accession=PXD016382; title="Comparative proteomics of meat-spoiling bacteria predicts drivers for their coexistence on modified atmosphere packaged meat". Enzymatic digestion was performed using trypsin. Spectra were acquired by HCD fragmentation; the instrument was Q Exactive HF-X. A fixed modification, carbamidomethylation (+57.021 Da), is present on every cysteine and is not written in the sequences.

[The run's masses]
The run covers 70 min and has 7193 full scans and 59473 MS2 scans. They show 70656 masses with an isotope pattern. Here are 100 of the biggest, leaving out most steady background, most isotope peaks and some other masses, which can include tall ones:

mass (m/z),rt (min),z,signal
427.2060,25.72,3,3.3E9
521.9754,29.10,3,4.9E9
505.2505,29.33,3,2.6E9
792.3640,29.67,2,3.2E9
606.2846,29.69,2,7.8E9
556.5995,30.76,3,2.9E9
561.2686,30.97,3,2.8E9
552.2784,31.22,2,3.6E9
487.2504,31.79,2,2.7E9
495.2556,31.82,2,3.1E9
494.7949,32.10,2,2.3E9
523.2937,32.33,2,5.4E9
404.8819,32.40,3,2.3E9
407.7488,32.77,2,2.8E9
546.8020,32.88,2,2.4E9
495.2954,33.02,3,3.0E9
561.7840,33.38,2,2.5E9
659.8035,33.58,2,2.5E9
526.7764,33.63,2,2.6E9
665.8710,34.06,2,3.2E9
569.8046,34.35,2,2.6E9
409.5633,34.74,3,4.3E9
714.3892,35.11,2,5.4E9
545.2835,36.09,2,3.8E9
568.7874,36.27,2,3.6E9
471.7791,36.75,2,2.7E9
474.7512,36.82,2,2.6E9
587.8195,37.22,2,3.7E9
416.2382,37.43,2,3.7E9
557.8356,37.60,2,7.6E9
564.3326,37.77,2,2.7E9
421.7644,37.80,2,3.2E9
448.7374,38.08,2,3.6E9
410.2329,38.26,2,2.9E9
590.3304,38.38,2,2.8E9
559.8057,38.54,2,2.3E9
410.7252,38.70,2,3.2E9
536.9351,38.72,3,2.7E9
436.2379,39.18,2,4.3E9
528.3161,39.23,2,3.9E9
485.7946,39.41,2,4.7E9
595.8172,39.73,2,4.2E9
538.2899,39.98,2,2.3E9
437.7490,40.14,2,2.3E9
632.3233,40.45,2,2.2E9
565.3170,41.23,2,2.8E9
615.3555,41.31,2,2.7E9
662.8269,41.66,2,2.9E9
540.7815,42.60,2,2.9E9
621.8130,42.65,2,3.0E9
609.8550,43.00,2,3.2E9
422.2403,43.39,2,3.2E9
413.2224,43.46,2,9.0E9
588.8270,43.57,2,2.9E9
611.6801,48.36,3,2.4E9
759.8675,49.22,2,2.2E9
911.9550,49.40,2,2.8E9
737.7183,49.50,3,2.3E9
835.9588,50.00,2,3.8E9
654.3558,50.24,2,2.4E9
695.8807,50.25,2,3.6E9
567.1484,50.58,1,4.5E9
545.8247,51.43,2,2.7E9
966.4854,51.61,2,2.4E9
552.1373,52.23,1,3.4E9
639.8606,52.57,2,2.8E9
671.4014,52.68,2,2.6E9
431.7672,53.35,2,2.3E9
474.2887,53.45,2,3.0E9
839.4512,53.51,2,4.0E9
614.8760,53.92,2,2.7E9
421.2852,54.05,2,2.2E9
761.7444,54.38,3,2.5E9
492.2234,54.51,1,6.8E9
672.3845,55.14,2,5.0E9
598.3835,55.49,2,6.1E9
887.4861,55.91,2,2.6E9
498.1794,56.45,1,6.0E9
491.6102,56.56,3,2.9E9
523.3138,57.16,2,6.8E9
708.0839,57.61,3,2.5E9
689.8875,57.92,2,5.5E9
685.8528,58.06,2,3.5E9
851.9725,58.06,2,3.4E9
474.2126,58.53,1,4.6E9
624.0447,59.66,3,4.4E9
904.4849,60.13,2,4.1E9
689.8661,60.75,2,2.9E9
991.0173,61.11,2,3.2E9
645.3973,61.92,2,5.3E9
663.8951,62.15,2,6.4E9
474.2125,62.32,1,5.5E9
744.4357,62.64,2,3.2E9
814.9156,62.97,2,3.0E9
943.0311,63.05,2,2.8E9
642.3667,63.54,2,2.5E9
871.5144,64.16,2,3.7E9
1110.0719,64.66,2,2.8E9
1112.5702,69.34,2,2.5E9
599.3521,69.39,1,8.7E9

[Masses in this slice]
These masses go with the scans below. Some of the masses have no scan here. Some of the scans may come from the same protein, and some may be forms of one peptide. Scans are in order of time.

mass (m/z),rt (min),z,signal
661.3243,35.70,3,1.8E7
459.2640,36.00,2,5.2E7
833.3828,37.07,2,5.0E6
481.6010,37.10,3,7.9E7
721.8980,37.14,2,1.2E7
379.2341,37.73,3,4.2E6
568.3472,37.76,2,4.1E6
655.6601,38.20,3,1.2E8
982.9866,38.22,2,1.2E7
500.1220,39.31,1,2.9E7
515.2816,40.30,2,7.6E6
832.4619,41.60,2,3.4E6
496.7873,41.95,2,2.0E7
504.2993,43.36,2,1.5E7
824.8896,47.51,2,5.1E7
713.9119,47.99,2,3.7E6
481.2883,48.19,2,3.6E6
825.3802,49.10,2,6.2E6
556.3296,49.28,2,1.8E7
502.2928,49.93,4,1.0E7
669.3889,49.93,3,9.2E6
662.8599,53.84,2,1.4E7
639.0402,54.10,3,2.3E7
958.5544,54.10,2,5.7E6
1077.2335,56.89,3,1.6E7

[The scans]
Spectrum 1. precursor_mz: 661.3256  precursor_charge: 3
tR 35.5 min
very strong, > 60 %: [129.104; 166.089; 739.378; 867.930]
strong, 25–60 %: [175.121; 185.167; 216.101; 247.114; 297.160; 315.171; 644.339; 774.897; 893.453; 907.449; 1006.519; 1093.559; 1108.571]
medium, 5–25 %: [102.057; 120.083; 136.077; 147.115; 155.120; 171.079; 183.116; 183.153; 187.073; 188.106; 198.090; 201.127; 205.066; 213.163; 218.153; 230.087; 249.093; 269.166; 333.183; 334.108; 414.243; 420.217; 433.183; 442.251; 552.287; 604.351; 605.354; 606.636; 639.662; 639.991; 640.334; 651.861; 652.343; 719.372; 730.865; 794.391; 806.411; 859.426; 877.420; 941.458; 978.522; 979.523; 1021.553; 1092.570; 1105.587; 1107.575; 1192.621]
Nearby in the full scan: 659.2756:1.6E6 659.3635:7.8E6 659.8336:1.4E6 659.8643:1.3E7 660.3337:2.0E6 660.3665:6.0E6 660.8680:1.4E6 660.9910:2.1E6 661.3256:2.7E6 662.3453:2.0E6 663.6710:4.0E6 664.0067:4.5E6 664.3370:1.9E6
Potential peptides:
1. VM[Oxidation]GEAPTEEKVNQYVDR with an M+1 precursor: 99%
Peak identities:
102.06: imm E
136.08: imm Y
175.12: y1
183.12: b2-64
247.11: b2
334.11: int. M[Oxidation]GE
433.18: b4
552.29: y4
639.66: precursor-64^3+
639.99: precursor-64^3+ isotope
730.87: y12-17^2+
739.38: y12^2+
774.90: y13^2+
794.39: y6
867.93: y15^2+
893.45: y7
941.46: y16^2+
1021.55: y8

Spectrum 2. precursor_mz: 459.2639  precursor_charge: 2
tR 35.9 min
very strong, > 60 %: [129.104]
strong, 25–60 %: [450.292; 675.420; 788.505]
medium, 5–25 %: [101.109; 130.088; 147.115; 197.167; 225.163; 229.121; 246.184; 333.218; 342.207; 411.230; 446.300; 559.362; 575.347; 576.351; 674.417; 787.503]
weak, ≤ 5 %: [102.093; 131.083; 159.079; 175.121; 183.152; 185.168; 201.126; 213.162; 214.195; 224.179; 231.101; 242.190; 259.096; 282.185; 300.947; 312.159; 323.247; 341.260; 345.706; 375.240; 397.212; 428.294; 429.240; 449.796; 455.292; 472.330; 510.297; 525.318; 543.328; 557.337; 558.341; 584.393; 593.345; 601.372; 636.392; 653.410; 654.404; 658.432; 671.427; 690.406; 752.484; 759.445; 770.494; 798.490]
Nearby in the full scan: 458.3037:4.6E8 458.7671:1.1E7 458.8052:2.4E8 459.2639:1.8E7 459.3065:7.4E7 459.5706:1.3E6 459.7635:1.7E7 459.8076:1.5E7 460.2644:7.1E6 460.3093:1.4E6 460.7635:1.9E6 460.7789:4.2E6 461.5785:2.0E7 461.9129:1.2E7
Potential peptides:
1. ASGTEALLR: 65%
Peak identities:
131.08: a2
159.08: b2
175.12: y1
472.33: y4
601.37: y5
759.45: y7
Probably mixed in: KLVELSVK, 2+, precursor 458.30. Ions: y1 147.12, b2 242.19, y2 246.18, y3 333.22, b3 341.26, y4 446.30, y5 575.35, y6 674.42, y7 787.50

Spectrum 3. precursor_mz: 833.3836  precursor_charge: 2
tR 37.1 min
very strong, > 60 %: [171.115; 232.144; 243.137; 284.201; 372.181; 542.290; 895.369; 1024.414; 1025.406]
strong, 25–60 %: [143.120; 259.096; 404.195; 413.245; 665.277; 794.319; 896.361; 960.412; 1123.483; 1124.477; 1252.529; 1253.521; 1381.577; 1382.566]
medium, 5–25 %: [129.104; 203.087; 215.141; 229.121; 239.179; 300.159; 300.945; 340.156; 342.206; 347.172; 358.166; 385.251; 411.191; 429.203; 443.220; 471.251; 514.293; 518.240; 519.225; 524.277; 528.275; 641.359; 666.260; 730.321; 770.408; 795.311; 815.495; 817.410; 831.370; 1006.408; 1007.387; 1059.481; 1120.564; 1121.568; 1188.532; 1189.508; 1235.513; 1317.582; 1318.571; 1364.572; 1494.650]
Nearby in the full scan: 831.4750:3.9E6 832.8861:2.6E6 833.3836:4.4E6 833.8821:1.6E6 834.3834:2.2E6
Potential peptides:
1. AVIEEVETEM[Oxidation]NGDGR with an M+1 precursor: 95%
Peak identities:
143.12: a2
171.12: b2
215.14: int. IE-28
229.12: int. EV
232.14: y2
243.14: int. IE
259.10: int. EE
284.20: b3
340.16: int. EEV-18
342.21: int. VIE
347.17: y3
358.17: int. EEV
372.18: int. IEE
385.25: a4
404.20: y4
413.25: b4
471.25: int. VIEE
514.29: a5
518.24: y5
524.28: b5-18
542.29: b5
641.36: b6
665.28: y6
730.32: y7-64
770.41: b7
794.32: y7
831.37: y8-64
895.37: y8
960.41: y9-64
1006.41: y9-18
1007.39: y9-17
1024.41: y9
1059.48: y10-64
1123.48: y10
1124.48: y10 isotope
1188.53: y11-64
1235.51: y11-17
1252.53: y11
1317.58: y12-64
1381.58: y12
1494.65: y13

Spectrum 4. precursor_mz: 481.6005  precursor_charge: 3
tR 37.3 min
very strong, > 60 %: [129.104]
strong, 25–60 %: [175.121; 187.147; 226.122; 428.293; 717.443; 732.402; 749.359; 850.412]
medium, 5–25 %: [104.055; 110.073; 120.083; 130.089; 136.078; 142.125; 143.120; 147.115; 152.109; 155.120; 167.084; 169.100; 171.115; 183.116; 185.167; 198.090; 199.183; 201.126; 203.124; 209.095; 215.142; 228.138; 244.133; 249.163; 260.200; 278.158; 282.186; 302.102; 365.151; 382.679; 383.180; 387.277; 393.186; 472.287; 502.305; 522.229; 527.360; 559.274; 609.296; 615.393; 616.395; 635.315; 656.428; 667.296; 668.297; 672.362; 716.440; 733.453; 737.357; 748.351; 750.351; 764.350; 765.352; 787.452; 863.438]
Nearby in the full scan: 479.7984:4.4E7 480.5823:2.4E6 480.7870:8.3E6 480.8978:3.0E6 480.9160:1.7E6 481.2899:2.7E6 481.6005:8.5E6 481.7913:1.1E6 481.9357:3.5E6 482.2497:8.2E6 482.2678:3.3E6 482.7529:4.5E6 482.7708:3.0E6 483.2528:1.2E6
Potential peptides:
1. VADKNGAMEVPAIK: 90%
Peak identities:
104.06: imm M
129.10: y1-18
130.09: y1-17
143.12: a2
147.12: y1
171.12: b2
260.20: y2
428.29: y4
527.36: y5
672.36: y13^2+
787.45: y7
Probably mixed in: LTNLEDMK, 2+, precursor 482.25. Ions: b2 215.14, y2 278.16, y3 393.19, y4 522.23, y5 635.32, y6 749.36, y7 850.41

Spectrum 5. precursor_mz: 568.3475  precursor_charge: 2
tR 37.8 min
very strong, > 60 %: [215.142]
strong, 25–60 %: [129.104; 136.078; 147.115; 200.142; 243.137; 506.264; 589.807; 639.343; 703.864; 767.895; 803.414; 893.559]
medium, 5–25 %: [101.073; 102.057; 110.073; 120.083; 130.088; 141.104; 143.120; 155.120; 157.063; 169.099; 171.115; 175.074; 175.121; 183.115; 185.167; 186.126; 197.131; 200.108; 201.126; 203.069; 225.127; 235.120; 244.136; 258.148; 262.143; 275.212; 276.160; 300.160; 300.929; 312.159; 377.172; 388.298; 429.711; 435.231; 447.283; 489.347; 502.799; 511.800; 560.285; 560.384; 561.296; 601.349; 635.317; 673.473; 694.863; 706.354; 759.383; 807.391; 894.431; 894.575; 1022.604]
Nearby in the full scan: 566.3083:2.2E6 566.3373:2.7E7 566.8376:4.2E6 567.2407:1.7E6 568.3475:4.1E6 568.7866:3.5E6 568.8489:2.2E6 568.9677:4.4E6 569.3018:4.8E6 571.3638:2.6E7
Potential peptides:
1. LEGYLATIKK: 99%
Peak identities:
102.06: imm E
129.10: y1-18
130.09: y1-17
136.08: imm Y
147.12: y1
215.14: a2
225.13: b2-18
243.14: b2
275.21: y2
300.16: b3
388.30: y3
447.28: y8^2+
489.35: y4
502.80: y9-18^2+
511.80: y9^2+
560.38: y5
673.47: y6
893.56: y8
1022.60: y9

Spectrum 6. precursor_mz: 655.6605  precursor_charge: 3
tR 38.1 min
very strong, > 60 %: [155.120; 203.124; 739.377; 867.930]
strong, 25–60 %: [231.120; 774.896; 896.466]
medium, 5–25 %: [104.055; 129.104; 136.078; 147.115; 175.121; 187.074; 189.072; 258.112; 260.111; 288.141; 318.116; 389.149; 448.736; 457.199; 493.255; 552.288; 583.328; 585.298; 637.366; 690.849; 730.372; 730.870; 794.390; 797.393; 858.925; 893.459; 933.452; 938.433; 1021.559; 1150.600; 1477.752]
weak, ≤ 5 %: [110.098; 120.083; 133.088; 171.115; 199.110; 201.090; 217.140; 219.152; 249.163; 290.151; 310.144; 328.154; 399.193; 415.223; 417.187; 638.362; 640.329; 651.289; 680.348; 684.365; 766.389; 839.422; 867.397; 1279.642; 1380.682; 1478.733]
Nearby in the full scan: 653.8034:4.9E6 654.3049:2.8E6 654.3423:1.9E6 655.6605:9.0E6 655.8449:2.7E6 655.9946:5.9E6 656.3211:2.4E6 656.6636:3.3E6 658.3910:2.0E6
Potential peptides:
1. VMGEAPTEEKVNQYVDR: 99%
Peak identities:
104.06: imm M
136.08: imm Y
171.12: int. PT-28
175.12: y1
187.07: int. GE
189.07: int. MG
199.11: int. PT
201.09: int. EA
203.12: a2
231.12: b2
258.11: int. GEA
288.14: b3
290.15: y2
310.14: int. PTE-18
318.12: int. MGE
328.15: int. PTE
399.19: int. EAPT
417.19: b4
457.20: int. PTEE
552.29: y4
585.30: int. PTEEK
640.33: y10^2+
680.35: y5
684.37: int. PTEEKV
690.85: y11^2+
730.37: y12-18^2+
730.87: y12-17^2+
739.38: y12^2+
766.39: y13-17^2+
774.90: y13^2+
794.39: y6
839.42: y14^2+
858.93: y15-18^2+
867.93: y15^2+
893.46: y7
933.45: y16^2+
1021.56: y8
1150.60: y9
1279.64: y10
1380.68: y11
1477.75: y12

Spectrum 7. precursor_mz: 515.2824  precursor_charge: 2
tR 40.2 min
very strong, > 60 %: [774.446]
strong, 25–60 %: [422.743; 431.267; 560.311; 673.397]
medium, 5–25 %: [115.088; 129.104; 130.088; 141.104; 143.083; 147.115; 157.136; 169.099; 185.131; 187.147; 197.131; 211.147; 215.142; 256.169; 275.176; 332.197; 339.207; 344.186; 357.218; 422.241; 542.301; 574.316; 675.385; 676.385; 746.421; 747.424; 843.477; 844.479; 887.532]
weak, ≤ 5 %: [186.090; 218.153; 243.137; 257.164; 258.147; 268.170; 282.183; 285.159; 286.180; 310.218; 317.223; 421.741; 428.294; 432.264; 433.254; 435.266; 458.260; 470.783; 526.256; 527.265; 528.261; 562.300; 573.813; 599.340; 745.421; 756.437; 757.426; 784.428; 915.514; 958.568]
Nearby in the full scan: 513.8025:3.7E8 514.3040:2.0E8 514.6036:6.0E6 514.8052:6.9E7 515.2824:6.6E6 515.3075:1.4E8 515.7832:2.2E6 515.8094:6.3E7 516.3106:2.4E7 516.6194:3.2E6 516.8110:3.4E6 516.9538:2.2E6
Potential peptides:
1. NGAMEVPAIK: 90%
Peak identities:
130.09: y1-17
147.12: y1
428.29: y4
458.26: y9^2+
915.51: y9

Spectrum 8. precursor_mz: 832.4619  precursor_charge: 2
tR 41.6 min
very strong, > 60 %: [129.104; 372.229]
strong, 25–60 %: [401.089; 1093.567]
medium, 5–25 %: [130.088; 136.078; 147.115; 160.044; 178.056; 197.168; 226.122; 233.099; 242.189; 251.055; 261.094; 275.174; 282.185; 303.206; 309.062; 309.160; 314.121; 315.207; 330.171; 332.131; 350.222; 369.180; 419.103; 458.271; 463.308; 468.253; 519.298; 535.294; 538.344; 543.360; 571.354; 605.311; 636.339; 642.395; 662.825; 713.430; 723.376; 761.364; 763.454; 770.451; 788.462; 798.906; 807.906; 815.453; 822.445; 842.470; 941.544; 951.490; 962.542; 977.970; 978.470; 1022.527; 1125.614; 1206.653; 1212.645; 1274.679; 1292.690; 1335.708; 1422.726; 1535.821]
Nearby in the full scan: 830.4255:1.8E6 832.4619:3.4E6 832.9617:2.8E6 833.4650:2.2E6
Potential peptides:
1. KLSELAAEVSTYPQK: 99%
Peak identities:
129.10: y1-18
130.09: y1-17
136.08: imm Y
147.12: y1
226.12: int. PQ
242.19: b2
275.17: y2
330.17: int. LSE
372.23: y3
458.27: b4
535.29: y4
543.36: a5
571.35: b5
636.34: y5
642.40: b6
713.43: b7
723.38: y6
822.45: y7
842.47: b8
941.54: b9
951.49: y8
1022.53: y9
1093.57: y10
1206.65: y11
1274.68: b12-18
1292.69: b12
1422.73: y13
1535.82: y14

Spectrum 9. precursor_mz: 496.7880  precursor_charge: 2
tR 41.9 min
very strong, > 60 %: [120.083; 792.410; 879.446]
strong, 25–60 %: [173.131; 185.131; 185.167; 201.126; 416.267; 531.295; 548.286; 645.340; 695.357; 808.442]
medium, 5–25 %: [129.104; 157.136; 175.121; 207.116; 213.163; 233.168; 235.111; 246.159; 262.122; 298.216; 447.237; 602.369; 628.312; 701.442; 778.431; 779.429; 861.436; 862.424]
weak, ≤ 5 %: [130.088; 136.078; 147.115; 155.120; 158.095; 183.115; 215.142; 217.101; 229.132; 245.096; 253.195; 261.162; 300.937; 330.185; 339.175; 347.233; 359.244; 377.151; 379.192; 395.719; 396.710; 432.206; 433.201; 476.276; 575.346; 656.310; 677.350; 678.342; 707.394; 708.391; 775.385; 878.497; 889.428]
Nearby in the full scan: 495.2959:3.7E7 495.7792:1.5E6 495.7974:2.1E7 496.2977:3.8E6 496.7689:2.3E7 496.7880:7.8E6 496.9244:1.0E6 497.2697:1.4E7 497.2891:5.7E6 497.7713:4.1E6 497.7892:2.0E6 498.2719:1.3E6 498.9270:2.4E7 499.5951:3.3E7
Potential peptides:
1. IAIFTGTNR: 99%
Peak identities:
120.08: imm F
157.14: a2
158.10: y1-17
175.12: y1
185.13: b2
298.22: b3
339.18: y6-18^2+
395.72: y7-18^2+
447.24: y4
548.29: y5
677.35: y6-18
695.36: y6
808.44: y7
Probably mixed in: ISFNDGLAR, 2+, precursor 496.77. Ions: b2 201.13, y2 246.16, y3 359.24, y4 416.27, y5 531.30, y6 645.34, y7 792.41, y8 879.45

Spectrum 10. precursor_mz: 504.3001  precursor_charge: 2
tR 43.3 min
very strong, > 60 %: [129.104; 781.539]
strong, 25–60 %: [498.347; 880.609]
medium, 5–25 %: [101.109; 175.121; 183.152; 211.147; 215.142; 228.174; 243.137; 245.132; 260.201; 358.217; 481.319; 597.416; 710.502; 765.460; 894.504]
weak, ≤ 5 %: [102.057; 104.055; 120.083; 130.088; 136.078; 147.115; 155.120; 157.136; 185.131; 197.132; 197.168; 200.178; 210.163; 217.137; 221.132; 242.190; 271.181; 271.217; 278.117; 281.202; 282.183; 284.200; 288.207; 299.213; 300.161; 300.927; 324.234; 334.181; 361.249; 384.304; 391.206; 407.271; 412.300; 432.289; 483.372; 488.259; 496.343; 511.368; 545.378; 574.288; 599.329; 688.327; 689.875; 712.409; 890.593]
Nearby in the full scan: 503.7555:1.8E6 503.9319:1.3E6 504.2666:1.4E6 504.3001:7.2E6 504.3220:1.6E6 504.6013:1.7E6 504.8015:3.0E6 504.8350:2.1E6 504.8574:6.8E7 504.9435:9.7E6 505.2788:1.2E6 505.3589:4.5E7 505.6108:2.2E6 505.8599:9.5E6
Against scan 5, this peptide measures about 128.09 Da lighter. The peaks in common include scan 5's b2, b3 and y1. Moved by the same mass: that scan's y3 to 260.20 (y2 here), y4 to 361.25 (y3 here), y5 to 432.29 (y4 here), y6 to 545.38 (y5 here), y8 to 765.46 (y7 here).
Potential peptides:
1. LEGYLATIK: 90%
Peak identities:
101.11: imm K
102.06: imm E
129.10: y1-18
130.09: y1-17
136.08: imm Y
147.12: y1
215.14: a2
242.19: y2-18
243.14: b2
260.20: y2
300.16: b3
361.25: y3
432.29: y4
545.38: y5
765.46: y7
894.50: y8
Probably mixed in: KVAIVPILR, 2+, precursor 504.86. Ions: y1 175.12, b2 228.17, y2 288.21, b3 299.21, b4 412.30, y4 498.35, b5 511.37, y5 597.42, y6 710.50, y7 781.54, y8 880.61

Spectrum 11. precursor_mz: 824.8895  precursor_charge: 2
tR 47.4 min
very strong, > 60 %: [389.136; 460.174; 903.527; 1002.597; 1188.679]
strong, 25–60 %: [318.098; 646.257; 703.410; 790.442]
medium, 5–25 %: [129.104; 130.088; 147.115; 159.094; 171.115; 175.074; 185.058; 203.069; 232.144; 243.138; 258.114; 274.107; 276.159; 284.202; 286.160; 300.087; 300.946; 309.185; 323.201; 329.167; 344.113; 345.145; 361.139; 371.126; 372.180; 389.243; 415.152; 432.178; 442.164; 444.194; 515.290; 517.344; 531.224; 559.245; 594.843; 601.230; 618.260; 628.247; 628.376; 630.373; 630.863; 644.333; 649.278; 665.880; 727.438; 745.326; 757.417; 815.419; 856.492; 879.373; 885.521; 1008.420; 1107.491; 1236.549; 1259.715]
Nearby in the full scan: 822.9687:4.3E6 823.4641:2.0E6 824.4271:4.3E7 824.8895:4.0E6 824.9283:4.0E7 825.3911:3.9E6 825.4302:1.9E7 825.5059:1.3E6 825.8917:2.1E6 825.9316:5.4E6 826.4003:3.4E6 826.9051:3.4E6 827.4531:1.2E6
Potential peptides:
1. AVIEEVETEMNGDGR: 90%
Peak identities:
171.12: b2
232.14: y2
284.20: b3
649.28: y6
879.37: y8
1008.42: y9
1107.49: y10
Probably mixed in: DSDAAWVLSGEKLEK, 2+, precursor 824.43. Ions: y1 147.12, b2 203.07, y2 276.16, b3 318.10, b4 389.14, y3 389.24, b5 460.17, y4 517.34, b6 646.26, y6 703.41, b7 745.33, y7 790.44, y8 903.53, y9 1002.60, y10 1188.68, y11 1259.72

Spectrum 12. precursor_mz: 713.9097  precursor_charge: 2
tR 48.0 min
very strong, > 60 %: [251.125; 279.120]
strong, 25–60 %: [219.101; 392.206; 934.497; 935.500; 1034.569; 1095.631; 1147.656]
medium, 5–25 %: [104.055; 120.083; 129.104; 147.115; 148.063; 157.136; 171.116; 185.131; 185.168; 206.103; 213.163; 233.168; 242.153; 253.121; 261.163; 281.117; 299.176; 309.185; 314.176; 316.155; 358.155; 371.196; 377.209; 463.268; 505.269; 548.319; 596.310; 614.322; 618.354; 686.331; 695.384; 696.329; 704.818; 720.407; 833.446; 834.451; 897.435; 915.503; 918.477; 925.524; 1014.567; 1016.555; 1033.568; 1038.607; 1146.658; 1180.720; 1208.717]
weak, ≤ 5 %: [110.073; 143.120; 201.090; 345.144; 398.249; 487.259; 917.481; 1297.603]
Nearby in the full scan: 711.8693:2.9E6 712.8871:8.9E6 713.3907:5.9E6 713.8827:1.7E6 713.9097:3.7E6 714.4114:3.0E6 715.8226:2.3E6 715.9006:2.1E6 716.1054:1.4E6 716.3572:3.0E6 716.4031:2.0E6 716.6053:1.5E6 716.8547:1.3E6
Potential peptides:
1. IAEVVRQEIGLAE: 99%
Peak identities:
148.06: y1
157.14: a2
185.13: b2
201.09: y2-18
219.10: y2
242.15: int. GLA
314.18: b3
371.20: y4-18
463.27: b8^2+
548.32: b10^2+
915.50: y8
925.52: b8
1014.57: y9
1038.61: b9
1095.63: b10
1180.72: a11
1208.72: b11
Probably mixed in: MFIVTNTIQTEK, 2+, precursor 712.89. Ions: y1 147.12, b2 279.12, y3 377.21, b3 392.21, y4 505.27, y5 618.35, y7 833.45, y8 934.50, y9 1033.57, y10 1146.66

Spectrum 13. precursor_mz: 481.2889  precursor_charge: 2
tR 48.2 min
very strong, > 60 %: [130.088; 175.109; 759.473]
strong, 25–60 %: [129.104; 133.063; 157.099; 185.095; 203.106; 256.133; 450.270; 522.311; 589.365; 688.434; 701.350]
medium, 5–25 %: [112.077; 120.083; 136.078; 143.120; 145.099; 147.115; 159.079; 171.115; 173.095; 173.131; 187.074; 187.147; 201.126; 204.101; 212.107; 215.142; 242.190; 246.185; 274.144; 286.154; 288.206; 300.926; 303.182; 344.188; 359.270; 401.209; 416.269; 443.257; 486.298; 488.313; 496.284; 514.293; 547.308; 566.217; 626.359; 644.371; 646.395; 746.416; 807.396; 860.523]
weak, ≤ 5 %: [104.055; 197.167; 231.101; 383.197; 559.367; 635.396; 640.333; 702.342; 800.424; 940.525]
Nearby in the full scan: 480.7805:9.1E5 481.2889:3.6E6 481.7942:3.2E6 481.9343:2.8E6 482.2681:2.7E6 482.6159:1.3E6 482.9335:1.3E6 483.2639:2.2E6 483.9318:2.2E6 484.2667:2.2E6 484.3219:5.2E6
Potential peptides:
1. TTIVAITDK: 80%
Peak identities:
129.10: y1-18
130.09: y1-17
147.12: y1
175.11: a2
185.10: b2-18
203.11: b2
401.21: int. AITD
486.30: b5
759.47: y7
860.52: y8

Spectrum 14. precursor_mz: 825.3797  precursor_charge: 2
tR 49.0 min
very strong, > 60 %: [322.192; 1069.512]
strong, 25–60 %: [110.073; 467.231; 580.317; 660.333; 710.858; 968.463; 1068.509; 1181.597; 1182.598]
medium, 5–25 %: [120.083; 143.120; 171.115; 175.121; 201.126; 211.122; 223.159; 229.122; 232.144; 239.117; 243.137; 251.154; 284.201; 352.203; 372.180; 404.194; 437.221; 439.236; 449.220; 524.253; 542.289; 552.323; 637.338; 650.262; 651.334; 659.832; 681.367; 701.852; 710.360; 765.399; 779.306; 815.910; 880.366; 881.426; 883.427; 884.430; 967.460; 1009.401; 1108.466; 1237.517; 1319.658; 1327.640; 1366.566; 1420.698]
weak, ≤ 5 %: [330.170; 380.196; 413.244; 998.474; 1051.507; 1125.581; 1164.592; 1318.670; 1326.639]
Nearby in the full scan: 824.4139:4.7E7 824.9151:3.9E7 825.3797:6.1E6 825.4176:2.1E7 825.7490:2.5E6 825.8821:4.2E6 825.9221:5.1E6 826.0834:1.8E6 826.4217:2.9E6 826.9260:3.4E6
Compared with scan 11, the neutral mass is about 0.98 Da heavier. The peaks in common include scan 11's b2, b3 and y2. Moved by the same mass: scan 11's y6 to 650.26, y8 to 880.37, y9 to 1009.40, y10 to 1108.47.
Potential peptides:
1. AVIEEVETEMN[Deamidated]GDGR: 85%
Peak identities:
143.12: a2
171.12: b2
175.12: y1
232.14: y2
284.20: b3
404.19: y4
413.24: b4
542.29: b5
650.26: y6
779.31: y7
880.37: y8
1009.40: y9
1108.47: y10
1237.52: y11
1366.57: y12

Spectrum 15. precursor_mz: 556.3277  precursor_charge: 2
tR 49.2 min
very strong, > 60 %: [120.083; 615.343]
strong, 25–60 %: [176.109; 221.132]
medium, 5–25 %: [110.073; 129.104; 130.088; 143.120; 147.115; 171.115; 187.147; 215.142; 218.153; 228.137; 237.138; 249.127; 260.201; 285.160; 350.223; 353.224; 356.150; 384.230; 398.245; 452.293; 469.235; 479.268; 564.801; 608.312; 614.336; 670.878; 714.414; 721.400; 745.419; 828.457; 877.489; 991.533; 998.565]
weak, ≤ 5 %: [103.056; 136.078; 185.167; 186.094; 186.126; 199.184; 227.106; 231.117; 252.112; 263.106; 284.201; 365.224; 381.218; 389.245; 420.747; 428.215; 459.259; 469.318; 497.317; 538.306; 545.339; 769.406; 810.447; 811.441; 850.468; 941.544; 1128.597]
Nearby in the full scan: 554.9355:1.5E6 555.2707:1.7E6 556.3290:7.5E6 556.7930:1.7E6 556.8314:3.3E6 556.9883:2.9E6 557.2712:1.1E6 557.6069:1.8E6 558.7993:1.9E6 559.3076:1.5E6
Potential peptides:
1. LGLNVPEELK: 99%
Peak identities:
129.10: y1-18
130.09: y1-17
143.12: a2
147.12: y1
171.12: b2
260.20: y2
284.20: b3
285.16: int. GLN
356.15: int. PEE
381.22: b4-17
384.23: int. GLNV
389.25: y3
398.25: b4
469.24: int. PEEL
469.32: a5
497.32: b5
615.34: y5
714.41: y6
810.45: y7-18
828.46: y7
941.54: y8
998.57: y9

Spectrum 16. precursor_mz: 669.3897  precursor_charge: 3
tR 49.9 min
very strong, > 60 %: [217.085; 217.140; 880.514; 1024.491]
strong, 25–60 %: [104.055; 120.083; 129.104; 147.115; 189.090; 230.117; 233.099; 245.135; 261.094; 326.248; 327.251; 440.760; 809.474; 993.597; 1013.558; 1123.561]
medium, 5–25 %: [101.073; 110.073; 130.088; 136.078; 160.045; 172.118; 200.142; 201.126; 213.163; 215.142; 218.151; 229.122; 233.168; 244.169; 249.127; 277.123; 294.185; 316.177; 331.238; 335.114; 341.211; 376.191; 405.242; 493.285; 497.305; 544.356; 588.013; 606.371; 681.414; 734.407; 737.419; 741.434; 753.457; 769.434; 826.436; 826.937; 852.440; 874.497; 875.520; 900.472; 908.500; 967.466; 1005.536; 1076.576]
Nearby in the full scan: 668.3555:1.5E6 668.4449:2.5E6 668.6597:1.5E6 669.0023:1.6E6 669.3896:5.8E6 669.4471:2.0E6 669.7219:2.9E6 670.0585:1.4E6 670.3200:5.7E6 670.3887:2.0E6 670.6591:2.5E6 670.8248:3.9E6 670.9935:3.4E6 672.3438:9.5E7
Potential peptides:
1. MLAANKVDGIIAGAHNLGIK: 90%
Peak identities:
104.06: imm M
110.07: imm H
129.10: y1-18
130.09: y1-17
147.12: y1
217.14: a2
245.14: b2
316.18: b3
341.21: y6^2+
405.24: y8^2+
440.76: y9^2+
497.31: y10^2+
544.36: y5
588.01: y18^3+
681.41: y6
753.46: y15^2+
809.47: y8
880.51: y9
900.47: b9
993.60: y10
1013.56: b10
Probably mixed in: SEVGDDMFQLAK, 2+, precursor 670.32. Ions: b2 217.09, y2 218.15, y3 331.24, y5 606.37, y7 852.44, y8 967.47, y9 1024.49, y10 1123.56

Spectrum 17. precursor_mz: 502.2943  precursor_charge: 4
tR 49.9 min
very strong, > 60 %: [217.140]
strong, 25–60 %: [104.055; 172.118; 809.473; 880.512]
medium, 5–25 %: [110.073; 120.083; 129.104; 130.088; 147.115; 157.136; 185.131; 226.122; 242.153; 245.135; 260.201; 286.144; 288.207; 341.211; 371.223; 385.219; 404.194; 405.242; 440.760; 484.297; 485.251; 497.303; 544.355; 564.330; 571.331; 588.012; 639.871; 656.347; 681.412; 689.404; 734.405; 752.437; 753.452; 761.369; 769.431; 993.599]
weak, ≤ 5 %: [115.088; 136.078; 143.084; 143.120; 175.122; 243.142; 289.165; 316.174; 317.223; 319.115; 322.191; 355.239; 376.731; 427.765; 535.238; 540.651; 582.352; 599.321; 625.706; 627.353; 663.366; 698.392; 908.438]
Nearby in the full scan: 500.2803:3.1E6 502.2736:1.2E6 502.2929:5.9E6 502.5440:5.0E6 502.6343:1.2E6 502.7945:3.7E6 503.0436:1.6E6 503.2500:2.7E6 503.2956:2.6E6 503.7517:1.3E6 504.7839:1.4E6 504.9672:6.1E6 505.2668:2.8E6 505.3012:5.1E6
The same neutral mass as scan 16, in a different charge state and at about the same time. The peaks in common include that scan's y8, y8^2+, y9, y9^2+, y10, y10^2+, y15^2+ and y18^3+.
Potential peptides:
1. MLAANKVDGIIAGAHNLGIK: 99%
Peak identities:
104.06: imm M
110.07: imm H
115.09: int. AA-28
129.10: y1-18
130.09: y1-17
143.08: int. AA
147.12: y1
157.14: int. LA-28
185.13: int. LA
217.14: a2
242.15: int. IAG
245.14: b2
260.20: y2
286.14: int. DGI
316.17: b3
317.22: y3
341.21: y6^2+
355.24: int. GIIA
376.73: y7^2+
405.24: y8^2+
440.76: y9^2+
497.30: y10^2+
540.65: y16^3+
544.36: y5
564.33: y17^3+
582.35: y12^2+
588.01: y18^3+
625.71: y19^3+
639.87: y13^2+
681.41: y6
689.40: y14^2+
753.45: y15^2+
809.47: y8
880.51: y9
993.60: y10

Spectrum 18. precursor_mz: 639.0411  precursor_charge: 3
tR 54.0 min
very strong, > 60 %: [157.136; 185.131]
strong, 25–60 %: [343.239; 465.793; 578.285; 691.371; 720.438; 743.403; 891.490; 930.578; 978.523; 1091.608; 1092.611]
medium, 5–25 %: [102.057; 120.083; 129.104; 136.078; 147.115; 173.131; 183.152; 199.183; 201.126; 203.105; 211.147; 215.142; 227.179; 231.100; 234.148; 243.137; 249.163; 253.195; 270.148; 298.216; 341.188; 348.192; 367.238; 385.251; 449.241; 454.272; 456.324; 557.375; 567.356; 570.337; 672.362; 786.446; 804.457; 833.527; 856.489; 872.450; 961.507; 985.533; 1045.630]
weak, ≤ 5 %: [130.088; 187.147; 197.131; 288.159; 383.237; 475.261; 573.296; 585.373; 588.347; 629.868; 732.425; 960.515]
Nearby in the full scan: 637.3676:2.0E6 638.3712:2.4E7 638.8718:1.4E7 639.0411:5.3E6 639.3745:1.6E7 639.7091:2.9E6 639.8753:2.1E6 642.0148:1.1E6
Potential peptides:
1. ITDKDVALEPLYTLPVK: 99%
Peak identities:
102.06: imm E
129.10: y1-18
130.09: y1-17
136.08: imm Y
147.12: y1
187.15: a2
197.13: b2-18
215.14: b2
343.24: y3
456.32: y4
465.79: y8^2+
475.26: int. PLYT
557.38: y5
573.30: b5
588.35: int. PLYTL
672.36: b6
720.44: y6
743.40: b7
833.53: y7
856.49: b8
930.58: y8
985.53: b9

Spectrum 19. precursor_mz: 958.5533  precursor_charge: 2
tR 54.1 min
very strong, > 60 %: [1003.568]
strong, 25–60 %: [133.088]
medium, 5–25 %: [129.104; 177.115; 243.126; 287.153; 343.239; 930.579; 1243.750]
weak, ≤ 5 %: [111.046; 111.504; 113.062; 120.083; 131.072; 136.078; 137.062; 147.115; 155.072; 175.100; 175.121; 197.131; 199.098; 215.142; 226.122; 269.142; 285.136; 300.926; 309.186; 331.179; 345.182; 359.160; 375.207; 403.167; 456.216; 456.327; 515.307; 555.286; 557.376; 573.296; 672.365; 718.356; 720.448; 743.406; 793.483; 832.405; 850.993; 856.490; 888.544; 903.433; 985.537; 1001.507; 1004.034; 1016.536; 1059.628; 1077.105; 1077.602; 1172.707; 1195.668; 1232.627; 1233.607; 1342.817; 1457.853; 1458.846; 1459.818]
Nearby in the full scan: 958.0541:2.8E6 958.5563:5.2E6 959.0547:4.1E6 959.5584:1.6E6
Potential peptides:
1. ITDKDVALEPLYTLPVK with an M+1 precursor: 99%
Peak identities:
129.10: y1-18
136.08: imm Y
147.12: y1
197.13: b2-18
215.14: b2
343.24: y3
345.18: int. TDK
359.16: int. DKD
456.33: y4
555.29: b5-18
557.38: y5
573.30: b5
672.37: b6
720.45: y6
743.41: b7
793.48: y14^2+
850.99: y15^2+
856.49: b8
930.58: y8
985.54: b9
1059.63: y9
1172.71: y10
1195.67: b11
1243.75: y11
1342.82: y12
1457.85: y13
1458.85: y13 isotope

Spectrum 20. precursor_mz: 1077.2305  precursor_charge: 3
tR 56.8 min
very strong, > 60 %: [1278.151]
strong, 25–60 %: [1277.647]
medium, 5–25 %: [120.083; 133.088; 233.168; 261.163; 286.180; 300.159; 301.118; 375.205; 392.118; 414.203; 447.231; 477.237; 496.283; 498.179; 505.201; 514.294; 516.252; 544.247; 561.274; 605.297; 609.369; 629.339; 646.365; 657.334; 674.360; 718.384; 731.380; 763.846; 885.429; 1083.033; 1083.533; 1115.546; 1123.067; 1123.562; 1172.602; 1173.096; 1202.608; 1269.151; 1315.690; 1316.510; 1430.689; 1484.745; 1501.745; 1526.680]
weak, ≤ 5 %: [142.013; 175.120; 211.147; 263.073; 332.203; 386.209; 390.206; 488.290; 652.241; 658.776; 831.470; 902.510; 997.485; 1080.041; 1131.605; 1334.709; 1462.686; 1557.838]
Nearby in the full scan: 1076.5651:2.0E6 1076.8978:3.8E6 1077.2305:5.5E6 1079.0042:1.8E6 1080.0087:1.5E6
Potential peptides:
1. FLADNIPIVSSDN[Deamidated]FHGGQIATQALIQSGGEK with an M+1 precursor: 85%
Peak identities:
120.08: imm F
211.15: int. IP
233.17: a2
261.16: b2
286.18: int. IAT
300.16: int. LAD
301.12: int. ADN
332.20: b3
386.21: int. IQSG
390.21: y4
414.20: int. LADN
447.23: b4
477.24: y5
544.25: b5-17
561.27: b5
605.30: y6
646.37: a6
657.33: b6-17
674.36: b6
718.38: y7
831.47: y8
902.51: y9
1080.04: y21^2+
1123.56: y22^2+
1131.61: y11
1173.10: y23^2+
1269.15: y25-18^2+
1278.15: y25^2+
1334.71: y26^2+
1484.75: y29^2+
1557.84: y16

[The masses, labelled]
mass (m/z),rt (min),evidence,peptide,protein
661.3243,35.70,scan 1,VM[Oxidation]GEAPTEEKVNQYVDR with an M+1 precursor,glmM
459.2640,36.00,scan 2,ASGTEALLR (uncertain),"glmM, if the peptide is right"
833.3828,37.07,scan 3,AVIEEVETEM[Oxidation]NGDGR with an M+1 precursor,glmM
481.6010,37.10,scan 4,VADKNGAMEVPAIK,glmM
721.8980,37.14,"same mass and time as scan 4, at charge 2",VADKNGAMEVPAIK,glmM
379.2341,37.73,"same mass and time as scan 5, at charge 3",LEGYLATIKK,LacI family transcriptional regulator (A0A2R8A402)
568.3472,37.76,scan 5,LEGYLATIKK,LacI family transcriptional regulator (A0A2R8A402)
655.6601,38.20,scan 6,VMGEAPTEEKVNQYVDR,glmM
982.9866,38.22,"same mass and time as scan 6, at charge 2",VMGEAPTEEKVNQYVDR,glmM
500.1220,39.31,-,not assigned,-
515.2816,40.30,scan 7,NGAMEVPAIK,glmM
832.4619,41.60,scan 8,KLSELAAEVSTYPQK,glmM
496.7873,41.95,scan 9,IAIFTGTNR,LacI family transcriptional regulator (A0A2R8A402)
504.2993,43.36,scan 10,LEGYLATIK,LacI family transcriptional regulator (A0A2R8A402)
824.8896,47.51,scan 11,AVIEEVETEMNGDGR,glmM
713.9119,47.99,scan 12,IAEVVRQEIGLAE,glmM
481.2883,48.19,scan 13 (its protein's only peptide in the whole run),TTIVAITDK (uncertain),"ATP-grasp domain-containing protein (A0AAW8RAJ1), if the peptide is right (rests on one peptide)"
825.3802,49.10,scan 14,AVIEEVETEMN[Deamidated]GDGR,glmM
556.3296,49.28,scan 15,LGLNVPEELK,LacI family transcriptional regulator (A0A2R8A402)
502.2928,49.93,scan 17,MLAANKVDGIIAGAHNLGIK,LacI family transcriptional regulator (A0A2R8A402)
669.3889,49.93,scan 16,MLAANKVDGIIAGAHNLGIK,LacI family transcriptional regulator (A0A2R8A402)
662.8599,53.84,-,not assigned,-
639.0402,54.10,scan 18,ITDKDVALEPLYTLPVK,LacI family transcriptional regulator (A0A2R8A402)
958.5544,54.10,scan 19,ITDKDVALEPLYTLPVK with an M+1 precursor,LacI family transcriptional regulator (A0A2R8A402)
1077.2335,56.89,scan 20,FLADNIPIVSSDN[Deamidated]FHGGQIATQALIQSGGEK with an M+1 precursor,LacI family transcriptional regulator (A0A2R8A402)

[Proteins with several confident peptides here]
- Scans 1, 3, 4, 6, 7, 8, 11, 12 and 14: 6 peptides of Phosphoglucosamine mutase (glmM, A0A2R7ZWE5). These scans cover residues 361-375, 381-409 and 423-452 of its 452 residues. Scan 2 may belong here too.
- Scans 5, 9, 10, 15, 16, 17, 18, 19 and 20: 7 peptides of LacI family transcriptional regulator (CKN69_04535, A0A2R8A402). These scans cover residues 111-130, 145-184, 193-202, 255-264 and 303-319 of its 326 residues.